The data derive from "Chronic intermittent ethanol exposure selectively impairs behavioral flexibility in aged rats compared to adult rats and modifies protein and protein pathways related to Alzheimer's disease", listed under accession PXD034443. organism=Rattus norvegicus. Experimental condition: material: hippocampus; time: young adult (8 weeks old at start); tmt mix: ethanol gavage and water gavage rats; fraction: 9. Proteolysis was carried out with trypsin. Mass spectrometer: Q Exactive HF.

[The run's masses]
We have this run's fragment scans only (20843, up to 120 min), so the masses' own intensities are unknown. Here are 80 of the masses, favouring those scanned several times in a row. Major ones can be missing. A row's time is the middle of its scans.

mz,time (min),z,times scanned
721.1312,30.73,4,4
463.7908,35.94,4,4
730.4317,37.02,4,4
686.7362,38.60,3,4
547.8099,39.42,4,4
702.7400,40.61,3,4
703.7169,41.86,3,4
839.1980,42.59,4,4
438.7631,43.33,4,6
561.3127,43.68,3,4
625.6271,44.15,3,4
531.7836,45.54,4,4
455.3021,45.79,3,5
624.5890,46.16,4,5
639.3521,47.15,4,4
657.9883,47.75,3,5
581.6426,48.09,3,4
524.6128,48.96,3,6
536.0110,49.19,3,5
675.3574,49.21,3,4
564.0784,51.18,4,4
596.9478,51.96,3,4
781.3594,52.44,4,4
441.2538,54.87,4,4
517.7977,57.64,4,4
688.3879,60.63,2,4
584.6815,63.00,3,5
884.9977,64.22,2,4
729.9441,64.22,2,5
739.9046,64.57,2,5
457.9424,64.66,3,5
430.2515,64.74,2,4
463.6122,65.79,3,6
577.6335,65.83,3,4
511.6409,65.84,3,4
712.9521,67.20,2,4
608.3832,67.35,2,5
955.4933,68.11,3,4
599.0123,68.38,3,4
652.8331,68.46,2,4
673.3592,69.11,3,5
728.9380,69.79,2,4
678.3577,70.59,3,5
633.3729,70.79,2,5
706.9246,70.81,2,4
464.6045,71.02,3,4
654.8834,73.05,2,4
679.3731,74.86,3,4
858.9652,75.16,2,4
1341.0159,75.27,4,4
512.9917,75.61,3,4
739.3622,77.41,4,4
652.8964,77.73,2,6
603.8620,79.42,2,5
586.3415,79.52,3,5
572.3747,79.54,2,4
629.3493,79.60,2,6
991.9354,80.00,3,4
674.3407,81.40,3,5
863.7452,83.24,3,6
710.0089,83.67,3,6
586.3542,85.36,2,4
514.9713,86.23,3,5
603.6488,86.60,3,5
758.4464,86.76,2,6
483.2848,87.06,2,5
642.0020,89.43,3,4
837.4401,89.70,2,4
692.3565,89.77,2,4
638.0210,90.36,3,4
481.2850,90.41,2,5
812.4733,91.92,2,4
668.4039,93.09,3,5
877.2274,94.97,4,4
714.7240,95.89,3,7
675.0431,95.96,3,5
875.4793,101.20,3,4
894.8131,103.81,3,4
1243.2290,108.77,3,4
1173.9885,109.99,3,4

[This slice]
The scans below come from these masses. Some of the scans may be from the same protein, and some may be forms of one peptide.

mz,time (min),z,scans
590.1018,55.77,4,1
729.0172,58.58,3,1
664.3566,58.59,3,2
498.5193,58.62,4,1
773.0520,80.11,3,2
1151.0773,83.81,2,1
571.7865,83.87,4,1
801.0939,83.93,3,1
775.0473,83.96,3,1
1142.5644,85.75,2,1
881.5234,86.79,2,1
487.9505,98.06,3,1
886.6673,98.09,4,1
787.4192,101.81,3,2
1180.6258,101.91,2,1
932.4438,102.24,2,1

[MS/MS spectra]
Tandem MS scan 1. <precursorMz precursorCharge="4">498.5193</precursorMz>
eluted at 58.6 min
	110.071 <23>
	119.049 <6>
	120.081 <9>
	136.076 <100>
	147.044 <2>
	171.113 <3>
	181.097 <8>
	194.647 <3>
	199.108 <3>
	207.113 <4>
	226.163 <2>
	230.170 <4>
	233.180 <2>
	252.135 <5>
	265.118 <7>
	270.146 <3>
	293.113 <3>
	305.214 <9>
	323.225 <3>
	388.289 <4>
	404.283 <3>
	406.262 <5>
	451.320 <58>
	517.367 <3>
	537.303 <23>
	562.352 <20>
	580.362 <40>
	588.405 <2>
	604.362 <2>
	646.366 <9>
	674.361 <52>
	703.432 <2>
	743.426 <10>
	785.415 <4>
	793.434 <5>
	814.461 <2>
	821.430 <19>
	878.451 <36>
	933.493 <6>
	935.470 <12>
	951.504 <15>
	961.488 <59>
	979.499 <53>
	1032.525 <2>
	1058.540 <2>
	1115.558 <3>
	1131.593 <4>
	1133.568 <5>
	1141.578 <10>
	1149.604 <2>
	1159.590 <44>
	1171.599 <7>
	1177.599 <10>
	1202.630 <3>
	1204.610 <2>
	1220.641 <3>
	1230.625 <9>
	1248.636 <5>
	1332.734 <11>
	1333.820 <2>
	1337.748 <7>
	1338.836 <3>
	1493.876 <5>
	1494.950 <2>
Fragment assignments: imm. H (110.071) | imm. F (120.081) | imm. Y (136.076) | internal TP-CO (171.113) | internal TP-H2O (181.097) | internal TP (199.108) | y1 2+ (226.163) | internal PTA-H2O (252.135) | internal YE-CO (265.118) | internal PTA (270.146) | internal YE (293.113) | intact tag (305.214) | b1 (406.262) | y1 (451.320) | b2 (537.303) | y2-H2O (562.352) | y2 (580.362) | a3 (646.366) | b3 (674.361) | y3 (743.426) | a4 (793.434) | y4 (814.461) | b4 (821.430) | b5 (878.451) | a6 (951.504) | b6-H2O (961.488) | b6 (979.499) | b7-H2O (1058.540) | a8 (1149.604) | b8-H2O (1159.590) | b8 (1177.599) | a9 (1220.641) | b9-H2O (1230.625) | b9 (1248.636)
Best candidate: [+304.2071]-TMHFGTPTAYEK[+304.2071]
Conf.: 0.99
Protein: Xaa-Pro aminopeptidase 1 (Xpnpep1, O54975)

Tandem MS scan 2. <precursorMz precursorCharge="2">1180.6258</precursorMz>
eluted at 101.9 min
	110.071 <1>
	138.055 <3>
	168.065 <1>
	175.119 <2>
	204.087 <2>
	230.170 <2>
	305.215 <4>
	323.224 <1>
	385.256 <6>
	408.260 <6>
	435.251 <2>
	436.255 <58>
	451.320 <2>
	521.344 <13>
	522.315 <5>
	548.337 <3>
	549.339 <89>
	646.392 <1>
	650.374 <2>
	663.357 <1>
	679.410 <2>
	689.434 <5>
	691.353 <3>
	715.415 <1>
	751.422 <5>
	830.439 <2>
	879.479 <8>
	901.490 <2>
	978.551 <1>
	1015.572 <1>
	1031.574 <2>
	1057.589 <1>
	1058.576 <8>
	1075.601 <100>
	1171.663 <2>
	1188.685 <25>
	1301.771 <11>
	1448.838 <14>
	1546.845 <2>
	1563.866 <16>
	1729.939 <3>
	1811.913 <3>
Fragment assignments: imm. H (110.071) | y1 (175.119) | intact tag (305.215) | y3 (385.256) | a1 (408.260) | b1 (436.255) | a2 (521.344) | y4 (522.315) | b2 (549.339) | b3 (646.392) | y5 (650.374) | internal PVQTQH (691.353) | y6 (751.422) | y7 (879.479) | y8 (978.551) | y9-H2O (1057.589) | y9-NH3 (1058.576) | y9 (1075.601) | y10-NH3 (1171.663) | y10 (1188.685) | y11 (1301.771) | y12 (1448.838) | y13-NH3 (1546.845) | y13 (1563.866) | y15 (1811.913)
Best candidate: [+304.2071]-MIPC[+47.9847]DFLIPVQTQHPIR
Conf.: 0.90
Protein: Glucose-6-phosphate isomerase (Gpi, Q6P6V0)

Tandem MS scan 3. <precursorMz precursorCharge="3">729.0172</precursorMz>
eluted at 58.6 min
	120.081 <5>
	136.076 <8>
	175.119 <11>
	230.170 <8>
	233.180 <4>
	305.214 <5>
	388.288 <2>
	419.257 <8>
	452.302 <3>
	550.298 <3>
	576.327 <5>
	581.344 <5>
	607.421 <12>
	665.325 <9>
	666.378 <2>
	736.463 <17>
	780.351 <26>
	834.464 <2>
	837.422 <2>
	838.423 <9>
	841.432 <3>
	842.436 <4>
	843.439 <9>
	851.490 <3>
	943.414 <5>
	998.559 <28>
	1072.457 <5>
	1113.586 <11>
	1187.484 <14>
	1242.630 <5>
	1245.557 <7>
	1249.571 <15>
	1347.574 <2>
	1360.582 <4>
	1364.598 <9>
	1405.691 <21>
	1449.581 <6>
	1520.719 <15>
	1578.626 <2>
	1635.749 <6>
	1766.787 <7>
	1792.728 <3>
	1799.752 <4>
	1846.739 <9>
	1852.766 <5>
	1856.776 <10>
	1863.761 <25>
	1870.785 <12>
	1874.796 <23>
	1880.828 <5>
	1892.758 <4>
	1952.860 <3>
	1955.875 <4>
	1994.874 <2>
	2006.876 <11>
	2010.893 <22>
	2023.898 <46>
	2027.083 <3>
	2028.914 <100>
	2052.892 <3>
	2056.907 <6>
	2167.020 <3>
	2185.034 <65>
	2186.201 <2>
Fragment assignments: imm. F (120.081) | imm. Y (136.076) | y1 (175.119) | intact tag (305.214) | b1 (419.257) | b2 (550.298) | y2 (607.421) | b3 (665.325) | y3 (736.463) | b4 (780.351) | y4-NH3 (834.464) | y4 (851.490) | b5 (943.414) | y5 (998.559) | b6 (1072.457) | y6 (1113.586) | b7 (1187.484) | y7 (1242.630) | y8 (1405.691) | b9 (1449.581) | y9 (1520.719) | b10 (1578.626) | y10 (1635.749) | y11 (1766.787) | parent (2185.034)
Best candidate: [+304.2071]-NMDDYEDFDEK[+304.2071]R
Conf.: 0.99
Protein: LMBR1 domain containing 2 (Lmbrd2, D3ZUP8)

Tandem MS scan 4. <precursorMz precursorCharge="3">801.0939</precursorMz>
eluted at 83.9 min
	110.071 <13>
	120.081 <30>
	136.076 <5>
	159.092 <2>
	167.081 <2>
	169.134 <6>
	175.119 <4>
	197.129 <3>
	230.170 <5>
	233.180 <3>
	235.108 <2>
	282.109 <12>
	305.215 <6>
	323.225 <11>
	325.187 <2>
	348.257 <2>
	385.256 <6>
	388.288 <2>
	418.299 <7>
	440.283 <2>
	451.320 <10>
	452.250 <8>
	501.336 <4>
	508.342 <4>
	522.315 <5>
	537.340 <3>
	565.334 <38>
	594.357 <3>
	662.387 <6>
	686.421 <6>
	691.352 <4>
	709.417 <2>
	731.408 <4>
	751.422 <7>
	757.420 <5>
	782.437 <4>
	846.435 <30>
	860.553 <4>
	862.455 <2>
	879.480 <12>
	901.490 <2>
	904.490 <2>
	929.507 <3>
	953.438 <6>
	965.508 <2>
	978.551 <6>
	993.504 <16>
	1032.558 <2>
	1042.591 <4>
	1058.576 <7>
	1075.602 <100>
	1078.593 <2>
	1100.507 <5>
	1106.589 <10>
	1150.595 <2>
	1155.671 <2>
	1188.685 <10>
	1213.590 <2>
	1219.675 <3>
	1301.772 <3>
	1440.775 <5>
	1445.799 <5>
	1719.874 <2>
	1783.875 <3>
Relative to scan 2, this peptide measures about 41.02 Da heavier. Shared peaks include that scan's y3, y4, y6, y7, y8, y9, y10 and y11.
Fragment assignments: imm. H (110.071) | imm. F (120.081) | internal PV-CO (169.134) | y1 (175.119) | internal PV (197.129) | intact tag (305.215) | internal PVQ (325.187) | y3 (385.256) | b1 (452.250) | b2-CH4SO (501.336) | y4 (522.315) | a2 (537.340) | b2 (565.334) | internal PVQTQH (691.352) | y6 (751.422) | y13 2+ (782.437) | y14 2+ (862.455) | y7 (879.480) | b5 (953.438) | y8 (978.551) | y9-NH3 (1058.576) | y9 (1075.602) | b6 (1100.507) | y10 (1188.685) | b7 (1213.590) | y11 (1301.772)
Best candidate: [+304.2071]-M[+15.9949]IP[+15.9949]C[+57.0215]DFLIPVQTQHPIR
Conf.: 0.60
Protein: Glucose-6-phosphate isomerase (Gpi, Q6P6V0), if the peptide is right

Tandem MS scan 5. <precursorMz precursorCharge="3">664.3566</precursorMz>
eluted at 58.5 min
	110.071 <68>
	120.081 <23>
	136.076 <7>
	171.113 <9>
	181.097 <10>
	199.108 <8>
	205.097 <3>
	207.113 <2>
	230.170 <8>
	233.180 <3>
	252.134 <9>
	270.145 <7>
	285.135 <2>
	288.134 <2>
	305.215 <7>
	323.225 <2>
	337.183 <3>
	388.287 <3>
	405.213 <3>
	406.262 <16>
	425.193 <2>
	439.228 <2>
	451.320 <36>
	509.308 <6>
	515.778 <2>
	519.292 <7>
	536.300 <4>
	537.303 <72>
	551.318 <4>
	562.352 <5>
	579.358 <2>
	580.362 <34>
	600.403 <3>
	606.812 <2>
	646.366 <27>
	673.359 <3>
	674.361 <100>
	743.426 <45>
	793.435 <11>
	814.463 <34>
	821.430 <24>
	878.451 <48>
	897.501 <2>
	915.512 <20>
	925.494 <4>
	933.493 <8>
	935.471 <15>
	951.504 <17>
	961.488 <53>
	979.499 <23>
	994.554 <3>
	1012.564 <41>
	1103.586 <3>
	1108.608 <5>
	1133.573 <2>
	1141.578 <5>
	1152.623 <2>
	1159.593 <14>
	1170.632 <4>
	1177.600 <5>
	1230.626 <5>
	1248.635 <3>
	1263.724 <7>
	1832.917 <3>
Same neutral mass as scan 1, at another charge and at about the same time. The peaks in common include that scan's b5, b6, b8, b9, y1, y2, y3 and y4.
Fragment assignments: imm. H (110.071) | imm. F (120.081) | imm. Y (136.076) | internal TP-CO (171.113) | internal TP-H2O (181.097) | internal TP (199.108) | internal FG (205.097) | internal PTA-H2O (252.134) | internal PTA (270.145) | internal HF (285.135) | intact tag (305.215) | b1 (406.262) | y1 (451.320) | a2 (509.308) | b2-H2O (519.292) | b2 (537.303) | y2-H2O (562.352) | y2 (580.362) | a3 (646.366) | b3 (674.361) | y3 (743.426) | a4 (793.435) | y4 (814.463) | b4 (821.430) | b5 (878.451) | y5-H2O (897.501) | y5 (915.512) | a6 (951.504) | b6-H2O (961.488) | b6 (979.499) | y6-H2O (994.554) | y6 (1012.564) | y8-H2O (1152.623) | b8-H2O (1159.593) | y8 (1170.632) | b8 (1177.600) | b9-H2O (1230.626) | b9 (1248.635)
Best candidate: [+304.2071]-TMHFGTPTAYEK[+304.2071]
Conf.: 0.99
Protein: Xaa-Pro aminopeptidase 1 (Xpnpep1, O54975)

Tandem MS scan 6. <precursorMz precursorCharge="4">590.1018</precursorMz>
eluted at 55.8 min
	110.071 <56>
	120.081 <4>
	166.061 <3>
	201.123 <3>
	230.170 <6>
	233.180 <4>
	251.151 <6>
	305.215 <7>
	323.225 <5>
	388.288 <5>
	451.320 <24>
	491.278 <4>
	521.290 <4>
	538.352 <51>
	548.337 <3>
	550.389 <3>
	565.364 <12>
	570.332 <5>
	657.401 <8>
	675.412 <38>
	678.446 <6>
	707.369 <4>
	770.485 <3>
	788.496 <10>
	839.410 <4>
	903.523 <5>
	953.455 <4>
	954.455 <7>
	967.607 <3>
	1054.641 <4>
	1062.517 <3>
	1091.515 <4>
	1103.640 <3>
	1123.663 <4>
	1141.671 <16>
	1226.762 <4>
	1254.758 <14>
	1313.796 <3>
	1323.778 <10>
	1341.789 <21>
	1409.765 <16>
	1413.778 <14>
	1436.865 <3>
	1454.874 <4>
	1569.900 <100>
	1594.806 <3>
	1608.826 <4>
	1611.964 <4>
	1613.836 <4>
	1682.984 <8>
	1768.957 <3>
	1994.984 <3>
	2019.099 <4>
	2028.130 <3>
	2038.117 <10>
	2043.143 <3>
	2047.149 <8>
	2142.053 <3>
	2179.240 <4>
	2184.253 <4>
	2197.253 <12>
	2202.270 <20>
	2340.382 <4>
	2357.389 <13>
Fragment assignments: imm. H (110.071) | internal SL (201.123) | internal IH (251.151) | intact tag (305.215) | y1 (451.320) | y2 (538.352) | y3-H2O (657.401) | y3 (675.412) | y4-H2O (770.485) | y4 (788.496) | y5 (903.523) | b3 (967.607) | b4 (1054.641) | y7 (1103.640) | b5-H2O (1123.663) | b5 (1141.671) | a6 (1226.762) | b6 (1254.758) | a7 (1313.796) | b7-H2O (1323.778) | b7 (1341.789) | b8-H2O (1436.865) | b8 (1454.874) | b9 (1569.900) | b10 (1682.984) | parent (2357.389)
Best candidate: [+304.2071]-K[+304.2071]TESSLSLDIHSK[+304.2071]
Conf.: 0.99
Protein: Signal-induced proliferation-associated 1-like protein 1 (Sipa1l1, O35412)

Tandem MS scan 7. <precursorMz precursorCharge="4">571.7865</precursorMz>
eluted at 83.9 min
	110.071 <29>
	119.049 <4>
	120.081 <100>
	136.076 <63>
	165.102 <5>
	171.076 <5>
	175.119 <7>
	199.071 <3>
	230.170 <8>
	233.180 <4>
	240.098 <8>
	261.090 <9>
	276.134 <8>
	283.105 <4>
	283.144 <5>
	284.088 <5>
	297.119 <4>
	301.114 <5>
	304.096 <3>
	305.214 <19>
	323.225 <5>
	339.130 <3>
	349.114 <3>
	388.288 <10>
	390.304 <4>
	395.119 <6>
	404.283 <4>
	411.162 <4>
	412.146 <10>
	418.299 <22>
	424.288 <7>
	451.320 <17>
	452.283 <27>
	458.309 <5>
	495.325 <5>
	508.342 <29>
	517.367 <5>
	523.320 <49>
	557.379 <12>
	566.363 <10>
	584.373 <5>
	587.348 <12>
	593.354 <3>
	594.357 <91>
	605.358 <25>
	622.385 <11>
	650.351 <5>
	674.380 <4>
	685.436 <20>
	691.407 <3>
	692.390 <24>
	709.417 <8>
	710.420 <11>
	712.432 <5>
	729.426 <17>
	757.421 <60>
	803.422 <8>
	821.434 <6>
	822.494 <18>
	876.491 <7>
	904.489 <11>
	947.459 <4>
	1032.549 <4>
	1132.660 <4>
Fragment assignments: none made
Best candidate: no confident match

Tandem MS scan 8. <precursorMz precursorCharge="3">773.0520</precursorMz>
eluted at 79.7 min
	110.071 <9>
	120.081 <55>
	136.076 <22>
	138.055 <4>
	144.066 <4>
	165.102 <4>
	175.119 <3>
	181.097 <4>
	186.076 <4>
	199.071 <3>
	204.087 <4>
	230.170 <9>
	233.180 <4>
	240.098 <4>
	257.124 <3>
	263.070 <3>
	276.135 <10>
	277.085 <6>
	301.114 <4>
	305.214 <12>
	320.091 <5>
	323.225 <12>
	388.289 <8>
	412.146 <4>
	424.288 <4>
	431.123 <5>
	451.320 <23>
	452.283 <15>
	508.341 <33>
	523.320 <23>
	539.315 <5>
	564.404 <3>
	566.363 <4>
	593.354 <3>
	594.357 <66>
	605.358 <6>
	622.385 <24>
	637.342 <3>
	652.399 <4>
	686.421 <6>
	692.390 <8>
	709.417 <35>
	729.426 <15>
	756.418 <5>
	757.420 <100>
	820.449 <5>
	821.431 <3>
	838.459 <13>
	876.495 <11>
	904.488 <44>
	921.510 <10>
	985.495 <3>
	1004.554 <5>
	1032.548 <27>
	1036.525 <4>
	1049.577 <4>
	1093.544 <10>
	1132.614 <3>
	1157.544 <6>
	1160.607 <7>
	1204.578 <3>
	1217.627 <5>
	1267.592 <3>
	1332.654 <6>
Fragment assignments: imm. F (120.081) | imm. Y (136.076) | internal QQ (257.124) | internal DM[+15.9949] (263.070) | internal FQ (276.135) | internal M[+15.9949]E (277.085) | internal QGD (301.114) | intact tag (305.214) | internal GDM[+15.9949] (320.091) | a1 (424.288) | y1 (451.320) | b1 (452.283) | y2 (508.341) | b2 (523.320) | a3 (566.363) | b3 (594.357) | y3-NH3 (605.358) | y3 (622.385) | y4-NH3 (692.390) | y4 (709.417) | a4 (729.426) | b4 (757.420) | y5-H2O (820.449) | y5-NH3 (821.431) | y5 (838.459) | a5 (876.495) | b5 (904.488) | y6 (985.495) | a6 (1004.554) | b6 (1032.548) | y7-CH4SO (1036.525) | y8-CH4SO (1093.544) | a7 (1132.614) | y8 (1157.544) | b7 (1160.607) | b8 (1217.627) | y9-H2O (1267.592) | b9 (1332.654)
Best candidate: [+304.2071]-FAAYFQQGDM[+15.9949]ESNGK[+304.2071]
Conf.: 0.99
Protein: Glucose-6-phosphate isomerase (Gpi, Q6P6V0)

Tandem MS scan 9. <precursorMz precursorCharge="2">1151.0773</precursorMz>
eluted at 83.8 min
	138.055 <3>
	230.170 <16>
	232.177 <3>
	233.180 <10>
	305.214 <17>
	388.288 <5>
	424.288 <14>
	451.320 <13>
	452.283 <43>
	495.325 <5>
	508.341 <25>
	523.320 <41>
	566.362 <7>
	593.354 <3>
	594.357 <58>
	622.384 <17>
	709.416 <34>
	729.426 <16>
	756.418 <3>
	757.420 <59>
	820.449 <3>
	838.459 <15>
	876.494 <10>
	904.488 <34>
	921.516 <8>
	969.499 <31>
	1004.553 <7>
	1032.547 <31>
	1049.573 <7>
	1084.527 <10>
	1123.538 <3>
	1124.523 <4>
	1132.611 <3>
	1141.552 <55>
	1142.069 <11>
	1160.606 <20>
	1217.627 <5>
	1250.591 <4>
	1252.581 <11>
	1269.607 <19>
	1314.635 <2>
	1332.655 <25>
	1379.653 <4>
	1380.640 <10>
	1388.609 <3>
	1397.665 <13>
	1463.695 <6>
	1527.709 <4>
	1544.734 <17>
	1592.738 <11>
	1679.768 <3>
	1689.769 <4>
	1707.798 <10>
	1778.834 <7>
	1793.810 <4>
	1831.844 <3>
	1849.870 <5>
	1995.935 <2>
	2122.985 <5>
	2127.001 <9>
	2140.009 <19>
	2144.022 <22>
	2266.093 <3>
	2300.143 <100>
Compared with scan 8, the neutral mass is about 15.99 Da lighter. Shared peaks include scan 8's b7, b8, b9, y1, y2, y3, y4 and y5. Moved by the same mass: that scan's y6 to 969.499, y8 to 1141.552.
Fragment assignments: intact tag (305.214) | a1 (424.288) | y1 (451.320) | b1 (452.283) | a2 (495.325) | y2 (508.341) | b2 (523.320) | a3 (566.362) | b3 (594.357) | y3 (622.384) | y4 (709.416) | a4 (729.426) | b4 (757.420) | y5-H2O (820.449) | y5 (838.459) | a5 (876.494) | b5 (904.488) | y6 (969.499) | a6 (1004.553) | b6 (1032.547) | y7 (1084.527) | y8-H2O (1123.538) | y8-NH3 (1124.523) | a7 (1132.611) | y8 (1141.552) | parent-H2O 2+ (1142.069) | b7 (1160.606) | b8 (1217.627) | y9-NH3 (1252.581) | y9 (1269.607) | b9-H2O (1314.635) | b9 (1332.655) | y10-H2O (1379.653) | y10-NH3 (1380.640) | y10 (1397.665) | b10 (1463.695) | y11-NH3 (1527.709) | y11 (1544.734) | b11 (1592.738) | b12 (1679.768) | y12 (1707.798) | y13 (1778.834) | b13 (1793.810) | y14-H2O (1831.844) | y14 (1849.870)
Best candidate: [+304.2071]-FAAYFQQGDMESNGK[+304.2071]
Conf.: 0.99
Protein: Glucose-6-phosphate isomerase (Gpi, Q6P6V0)

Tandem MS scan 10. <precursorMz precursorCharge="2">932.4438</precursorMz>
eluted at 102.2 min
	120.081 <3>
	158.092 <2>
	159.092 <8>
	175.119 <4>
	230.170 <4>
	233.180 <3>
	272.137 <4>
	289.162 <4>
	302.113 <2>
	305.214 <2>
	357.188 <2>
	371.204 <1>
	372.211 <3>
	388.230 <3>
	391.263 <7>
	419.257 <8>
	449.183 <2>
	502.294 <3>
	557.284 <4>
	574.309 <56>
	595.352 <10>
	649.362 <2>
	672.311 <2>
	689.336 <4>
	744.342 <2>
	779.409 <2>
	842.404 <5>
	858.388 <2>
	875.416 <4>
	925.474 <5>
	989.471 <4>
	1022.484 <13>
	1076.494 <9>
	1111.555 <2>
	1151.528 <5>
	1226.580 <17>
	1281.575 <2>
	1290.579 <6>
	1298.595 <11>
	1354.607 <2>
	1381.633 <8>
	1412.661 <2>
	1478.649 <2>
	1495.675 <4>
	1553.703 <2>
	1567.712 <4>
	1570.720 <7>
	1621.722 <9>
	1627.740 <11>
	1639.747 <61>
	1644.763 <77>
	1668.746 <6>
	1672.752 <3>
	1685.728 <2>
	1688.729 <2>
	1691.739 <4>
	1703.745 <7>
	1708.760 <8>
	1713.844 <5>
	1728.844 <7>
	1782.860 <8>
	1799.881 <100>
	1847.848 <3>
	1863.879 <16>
Fragment assignments: imm. F (120.081) | y1-NH3 (158.092) | imm. W (159.092) | y1 (175.119) | y3-NH3 (272.137) | y3 (289.162) | intact tag (305.214) | y4-NH3 (371.204) | y4 (388.230) | a1 (391.263) | b1 (419.257) | internal FWD (449.183) | b2-CH4SO (502.294) | y5-NH3 (557.284) | y5 (574.309) | b3-CH4SO (649.362) | y6-NH3 (672.311) | y6 (689.336) | b4 (842.404) | y7-NH3 (858.388) | y7 (875.416) | b5-CH4SO (925.474) | b5 (989.471) | y8 (1022.484) | b6-CH4SO (1111.555) | y9 (1151.528) | b7-CH4SO (1226.580) | y10-NH3 (1281.575) | b7 (1290.579) | y10 (1298.595) | y11-CH4SO (1381.633) | b8-CH4SO (1412.661) | b11-NH3 (1672.752) | parent (1863.879)
Best candidate: [+304.2071]-NM[+15.9949]FEFWDWVGGR
Conf.: 0.99
Protein: Glucose-6-phosphate isomerase (Gpi, Q6P6V0)

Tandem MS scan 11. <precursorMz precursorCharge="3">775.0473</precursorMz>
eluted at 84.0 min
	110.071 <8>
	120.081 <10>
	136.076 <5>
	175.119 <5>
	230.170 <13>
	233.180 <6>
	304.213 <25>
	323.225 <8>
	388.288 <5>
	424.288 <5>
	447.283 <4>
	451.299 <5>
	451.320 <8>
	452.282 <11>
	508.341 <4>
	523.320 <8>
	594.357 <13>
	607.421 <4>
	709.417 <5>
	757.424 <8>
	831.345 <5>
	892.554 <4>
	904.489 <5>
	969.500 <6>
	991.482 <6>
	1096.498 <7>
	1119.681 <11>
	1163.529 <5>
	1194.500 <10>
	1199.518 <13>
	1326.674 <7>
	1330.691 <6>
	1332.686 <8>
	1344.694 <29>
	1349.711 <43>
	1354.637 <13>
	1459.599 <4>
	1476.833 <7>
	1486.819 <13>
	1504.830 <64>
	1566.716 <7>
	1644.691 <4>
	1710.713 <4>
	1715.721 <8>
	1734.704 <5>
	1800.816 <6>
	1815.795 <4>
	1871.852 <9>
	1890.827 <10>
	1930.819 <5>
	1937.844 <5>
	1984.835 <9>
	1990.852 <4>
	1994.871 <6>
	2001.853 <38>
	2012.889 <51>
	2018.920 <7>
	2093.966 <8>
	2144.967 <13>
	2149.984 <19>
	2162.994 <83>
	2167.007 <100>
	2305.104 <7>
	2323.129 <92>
Fragment assignments: imm. F (120.081) | imm. Y (136.076) | a1 (424.288) | y1 (451.320) | b1 (452.282) | y2 (508.341) | b2 (523.320) | b3 (594.357) | y4 (709.417) | b4 (757.424) | b5 (904.489) | y6 (969.500) | y8 (1163.529) | b9 (1354.637) | y11 (1566.716) | y13 (1800.816) | b13 (1815.795) | y14 (1871.852) | parent (2323.129)
Best candidate: [+304.2071]-FAAYFQQGDMESNGK[+304.2071] plus a sodium ion in place of a proton (+21.982 Da), site not determined
Conf.: 0.40
Protein: Glucose-6-phosphate isomerase (Gpi, Q6P6V0), if the peptide is right

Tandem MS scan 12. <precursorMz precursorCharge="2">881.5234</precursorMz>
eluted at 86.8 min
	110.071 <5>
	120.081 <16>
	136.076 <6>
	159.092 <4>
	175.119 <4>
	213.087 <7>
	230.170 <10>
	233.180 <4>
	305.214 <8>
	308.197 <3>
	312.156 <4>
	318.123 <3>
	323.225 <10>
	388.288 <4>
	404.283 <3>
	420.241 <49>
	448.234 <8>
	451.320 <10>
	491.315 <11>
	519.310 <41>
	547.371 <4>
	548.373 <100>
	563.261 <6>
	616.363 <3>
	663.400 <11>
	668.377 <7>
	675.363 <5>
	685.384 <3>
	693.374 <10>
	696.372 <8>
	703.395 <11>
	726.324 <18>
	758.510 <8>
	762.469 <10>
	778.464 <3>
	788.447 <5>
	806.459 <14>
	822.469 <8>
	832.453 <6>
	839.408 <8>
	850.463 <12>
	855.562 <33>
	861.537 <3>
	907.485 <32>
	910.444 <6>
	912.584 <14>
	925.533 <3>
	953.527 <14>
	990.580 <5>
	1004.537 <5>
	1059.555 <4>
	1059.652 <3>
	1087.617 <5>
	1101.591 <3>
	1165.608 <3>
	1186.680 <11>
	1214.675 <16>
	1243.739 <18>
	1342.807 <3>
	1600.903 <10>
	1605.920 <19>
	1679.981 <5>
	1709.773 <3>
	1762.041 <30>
Fragment assignments: imm. F (120.081) | intact tag (305.214) | internal PPI (308.197) | b1 (420.241) | y1 (451.320) | a2 (491.315) | b2 (519.310) | y2 (548.373) | b3 (616.363) | b4-H2O (685.384) | b4 (703.395) | y4 (758.510) | a5 (822.469) | b5-H2O (832.453) | b5 (850.463) | y5 (855.562) | b6 (907.485) | y6 (912.584) | b7 (1004.537) | y7 (1059.652) | b8 (1101.591) | a9 (1186.680) | b9 (1214.675) | y9 (1243.739) | y10 (1342.807) | parent (1762.041)
Best candidate: [+304.2071]-DVPSFGPPIPK[+304.2071]
Conf.: 0.99
Protein: Signal-induced proliferation-associated 1-like protein 1 (Sipa1l1, O35412)

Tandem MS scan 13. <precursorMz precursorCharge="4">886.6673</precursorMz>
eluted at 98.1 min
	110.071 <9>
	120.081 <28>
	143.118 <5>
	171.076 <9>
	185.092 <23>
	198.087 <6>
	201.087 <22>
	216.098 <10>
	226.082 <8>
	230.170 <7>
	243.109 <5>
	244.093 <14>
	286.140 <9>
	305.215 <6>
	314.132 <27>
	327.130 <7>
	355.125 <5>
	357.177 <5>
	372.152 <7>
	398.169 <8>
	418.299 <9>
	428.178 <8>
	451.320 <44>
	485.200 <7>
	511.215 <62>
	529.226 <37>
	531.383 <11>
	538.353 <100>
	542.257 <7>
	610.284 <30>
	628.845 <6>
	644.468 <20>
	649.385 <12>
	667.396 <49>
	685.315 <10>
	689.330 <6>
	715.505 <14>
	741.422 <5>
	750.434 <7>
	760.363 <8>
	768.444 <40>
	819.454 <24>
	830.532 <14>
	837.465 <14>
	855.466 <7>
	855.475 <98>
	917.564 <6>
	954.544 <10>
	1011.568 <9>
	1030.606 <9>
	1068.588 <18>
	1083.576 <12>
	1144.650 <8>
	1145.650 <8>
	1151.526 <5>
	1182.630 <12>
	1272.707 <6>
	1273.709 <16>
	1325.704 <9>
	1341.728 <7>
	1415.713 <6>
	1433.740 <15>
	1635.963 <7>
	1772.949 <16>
Fragment assignments: imm. F (120.081) | b2 (185.092) | internal NT-H2O (198.087) | internal AE (201.087) | internal NT (216.098) | internal EN-H2O (226.082) | internal NQ (243.109) | internal EN (244.093) | a3 (286.140) | intact tag (305.215) | b3 (314.132) | internal LDQ (357.177) | internal DQQ (372.152) | b4 (428.178) | y1 (451.320) | b5-H2O (511.215) | b5 (529.226) | y2 (538.353) | b6-H2O (610.284) | y3-H2O (649.385) | y3 (667.396) | b7 (685.315) | y4-H2O (750.434) | y4 (768.444) | y5-H2O (837.465) | y5 (855.475) | y6 (954.544) | y7 (1011.568) | y8 (1068.588) | b11-H2O (1151.526) | y9 (1182.630)
Best candidate: [+42.0106]-AAENTVGLDQQFAGLDMNSDNQNGGVSTESK[+304.2071]
Conf.: 0.90
Protein: RNA helicase (Ddx3y, A0A8I6A7A4)

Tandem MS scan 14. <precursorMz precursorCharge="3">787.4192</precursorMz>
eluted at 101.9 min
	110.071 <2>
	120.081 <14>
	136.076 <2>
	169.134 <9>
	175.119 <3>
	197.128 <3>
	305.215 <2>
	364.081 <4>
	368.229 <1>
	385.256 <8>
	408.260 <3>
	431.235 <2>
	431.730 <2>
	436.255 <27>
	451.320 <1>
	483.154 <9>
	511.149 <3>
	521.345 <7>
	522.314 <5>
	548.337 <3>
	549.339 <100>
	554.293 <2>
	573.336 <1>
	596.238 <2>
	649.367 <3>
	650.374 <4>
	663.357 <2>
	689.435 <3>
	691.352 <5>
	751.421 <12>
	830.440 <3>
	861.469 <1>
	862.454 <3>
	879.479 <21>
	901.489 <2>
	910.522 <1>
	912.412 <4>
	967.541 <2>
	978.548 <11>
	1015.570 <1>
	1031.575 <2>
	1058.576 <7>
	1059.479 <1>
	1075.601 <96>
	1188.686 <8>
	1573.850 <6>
The same neutral mass as scan 2, in a different charge state and at about the same time. Recurring here: scan 2's y3, y4, y5, y6, y7, y8, y9 and y10.
Fragment assignments: imm. H (110.071) | imm. F (120.081) | internal PV-CO (169.134) | y1 (175.119) | internal PV (197.128) | intact tag (305.215) | internal PC[+47.9847]D (364.081) | y3-NH3 (368.229) | y3 (385.256) | a1 (408.260) | y7-H2O 2+ (431.235) | y7-NH3 2+ (431.730) | b1 (436.255) | internal PC[+47.9847]DF (511.149) | a2 (521.345) | y4 (522.314) | b2 (549.339) | internal PVQTQ (554.293) | y5 (650.374) | internal PVQTQH (691.352) | y6 (751.421) | y7-H2O (861.469) | y7-NH3 (862.454) | y7 (879.479) | b5 (912.412) | y8 (978.548) | y9-NH3 (1058.576) | b6 (1059.479) | y9 (1075.601) | y10 (1188.686)
Best candidate: [+304.2071]-MIPC[+47.9847]DFLIPVQTQHPIR
Conf.: 0.85
Protein: Glucose-6-phosphate isomerase (Gpi, Q6P6V0)

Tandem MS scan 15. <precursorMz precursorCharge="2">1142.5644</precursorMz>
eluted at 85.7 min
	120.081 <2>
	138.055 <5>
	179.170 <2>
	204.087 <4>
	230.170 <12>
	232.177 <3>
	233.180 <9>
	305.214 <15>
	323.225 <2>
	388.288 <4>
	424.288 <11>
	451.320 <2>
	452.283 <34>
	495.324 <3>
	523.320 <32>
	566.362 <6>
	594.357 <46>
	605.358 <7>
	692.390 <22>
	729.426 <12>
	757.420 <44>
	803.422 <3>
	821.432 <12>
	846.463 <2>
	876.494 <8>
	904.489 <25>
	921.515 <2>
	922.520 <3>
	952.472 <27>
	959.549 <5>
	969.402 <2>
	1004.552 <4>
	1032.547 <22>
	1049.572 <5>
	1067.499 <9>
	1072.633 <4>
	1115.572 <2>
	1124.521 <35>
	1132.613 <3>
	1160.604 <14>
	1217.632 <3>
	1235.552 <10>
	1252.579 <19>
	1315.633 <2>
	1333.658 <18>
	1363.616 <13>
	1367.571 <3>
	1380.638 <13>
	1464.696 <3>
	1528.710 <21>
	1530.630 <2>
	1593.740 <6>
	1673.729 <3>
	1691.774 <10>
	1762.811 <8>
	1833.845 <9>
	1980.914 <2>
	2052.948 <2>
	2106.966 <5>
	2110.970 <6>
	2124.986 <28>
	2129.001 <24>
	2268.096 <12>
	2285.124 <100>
Relative to scan 9, the neutral mass is about 17.03 Da lighter. Recurring here: scan 9's b2, b3, b4, b5, b6, b7, b8 and y1. Shifted by that mass: that scan's y3 to 605.358, y4 to 692.390, y5 to 821.432, y6 to 952.472, y7 to 1067.499.
Fragment assignments: imm. F (120.081) | intact tag (305.214) | a1 (424.288) | y1 (451.320) | b1 (452.283) | a2 (495.324) | b2 (523.320) | a3 (566.362) | b3 (594.357) | y3 (605.358) | y4 (692.390) | a4 (729.426) | b4 (757.420) | y5-H2O (803.422) | y5 (821.432) | a5 (876.494) | b5 (904.489) | y6 (952.472) | a6 (1004.552) | b6 (1032.547) | y7 (1067.499) | y8 (1124.521) | a7 (1132.613) | b7 (1160.604) | b8 (1217.632) | y9-NH3 (1235.552) | y9 (1252.579) | b9-NH3 (1315.633) | y10-NH3 (1363.616) | y10 (1380.638) | y12-NH3 (1673.729)
Best candidate: [+304.2071]-FAAYFQQGDMESN[-17.0265]GK[+304.2071]
Conf.: 0.75
Protein: Glucose-6-phosphate isomerase (Gpi, Q6P6V0), if the peptide is right

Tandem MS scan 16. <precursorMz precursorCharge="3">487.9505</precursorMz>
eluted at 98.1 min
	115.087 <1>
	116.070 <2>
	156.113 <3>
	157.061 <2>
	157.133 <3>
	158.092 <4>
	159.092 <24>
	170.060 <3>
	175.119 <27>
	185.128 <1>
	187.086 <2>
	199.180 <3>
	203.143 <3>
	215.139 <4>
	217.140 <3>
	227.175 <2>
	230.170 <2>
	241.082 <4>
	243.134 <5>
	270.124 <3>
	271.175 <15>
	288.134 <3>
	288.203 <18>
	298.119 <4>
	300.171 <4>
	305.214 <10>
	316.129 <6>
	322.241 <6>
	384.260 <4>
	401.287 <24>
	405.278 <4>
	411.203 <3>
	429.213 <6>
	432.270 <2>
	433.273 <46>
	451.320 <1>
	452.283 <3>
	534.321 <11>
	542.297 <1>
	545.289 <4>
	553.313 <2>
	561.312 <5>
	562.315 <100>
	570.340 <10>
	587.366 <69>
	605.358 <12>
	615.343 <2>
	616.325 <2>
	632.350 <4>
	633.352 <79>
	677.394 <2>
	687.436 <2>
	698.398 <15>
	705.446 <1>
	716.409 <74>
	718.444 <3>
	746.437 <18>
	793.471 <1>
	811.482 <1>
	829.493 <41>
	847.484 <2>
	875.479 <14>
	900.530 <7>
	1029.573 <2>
Fragment assignments: internal AL-CO (157.133) | y1-NH3 (158.092) | imm. W (159.092) | y1 (175.119) | internal AL (185.128) | internal LL-CO (199.180) | internal LE-CO (215.139) | internal LL (227.175) | internal LE (243.134) | y2-NH3 (271.175) | internal EW-CO (288.134) | y2 (288.203) | internal EW-H2O (298.119) | internal WL (300.171) | intact tag (305.214) | internal EW (316.129) | y3-NH3 (384.260) | y3 (401.287) | a1 (405.278) | internal LEW-H2O (411.203) | internal LEW (429.213) | b1 (433.273) | a2 (534.321) | internal LEWL (542.297) | b2-NH3 (545.289) | b2 (562.315) | y4-NH3 (570.340) | y4 (587.366) | a3 (605.358) | b3-H2O (615.343) | b3-NH3 (616.325) | b3 (633.352) | y5-H2O (698.398) | y5 (716.409) | a4 (718.444) | b4 (746.437) | y6-H2O (811.482) | y6 (829.493) | a5 (847.484) | b5 (875.479) | y7 (900.530) | y8 (1029.573)
Best candidate: [+304.2071]-QEALEWLLR
Conf.: 0.99
Protein: Xaa-Pro aminopeptidase 1 (Xpnpep1, O54975)

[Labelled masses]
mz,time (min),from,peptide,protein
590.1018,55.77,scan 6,[+304.2071]-K[+304.2071]TESSLSLDIHSK[+304.2071],Sipa1l1
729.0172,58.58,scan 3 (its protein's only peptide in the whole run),[+304.2071]-NMDDYEDFDEK[+304.2071]R,Lmbrd2 (rests on one peptide)
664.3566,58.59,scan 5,[+304.2071]-TMHFGTPTAYEK[+304.2071],Xpnpep1
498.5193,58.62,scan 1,[+304.2071]-TMHFGTPTAYEK[+304.2071],Xpnpep1
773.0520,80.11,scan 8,[+304.2071]-FAAYFQQGDM[+15.9949]ESNGK[+304.2071],Gpi
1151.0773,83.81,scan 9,[+304.2071]-FAAYFQQGDMESNGK[+304.2071],Gpi
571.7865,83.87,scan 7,unknown,-
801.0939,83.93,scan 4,[+304.2071]-M[+15.9949]IP[+15.9949]C[+57.0215]DFLIPVQTQHPIR (uncertain),"Gpi, if the peptide is right"
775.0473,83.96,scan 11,[+304.2071]-FAAYFQQGDMESNGK[+304.2071] with a sodium ion in place of a proton (+21.982 Da); the site is not settled (only a guess),"Gpi, if the peptide is right"
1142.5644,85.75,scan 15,[+304.2071]-FAAYFQQGDMESN[-17.0265]GK[+304.2071] (uncertain),"Gpi, if the peptide is right"
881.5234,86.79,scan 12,[+304.2071]-DVPSFGPPIPK[+304.2071],Sipa1l1
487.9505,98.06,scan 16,[+304.2071]-QEALEWLLR,Xpnpep1
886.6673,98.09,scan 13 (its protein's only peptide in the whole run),[+42.0106]-AAENTVGLDQQFAGLDMNSDNQNGGVSTESK[+304.2071],Ddx3y (rests on one peptide)
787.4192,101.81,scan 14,[+304.2071]-MIPC[+47.9847]DFLIPVQTQHPIR,Gpi
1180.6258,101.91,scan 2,[+304.2071]-MIPC[+47.9847]DFLIPVQTQHPIR,Gpi
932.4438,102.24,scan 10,[+304.2071]-NM[+15.9949]FEFWDWVGGR,Gpi

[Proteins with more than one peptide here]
- Scans 1, 5 and 16: 2 peptides of Xaa-Pro aminopeptidase 1 (Xpnpep1, O54975). These scans cover residues 430-441 and 606-614 of its 623 residues.
- Scans 2, 8, 9, 10 and 14: 3 peptides of Glucose-6-phosphate isomerase (Gpi, Q6P6V0). These scans cover residues 262-273, 348-362 and 401-417 of its 558 residues. Scans 4, 11 and 15 may belong here too.
- Scans 6 and 12: 2 peptides of Signal-induced proliferation-associated 1-like protein 1 (Sipa1l1, O35412). These scans cover residues 799-809 and 1405-1417 of its 1822 residues.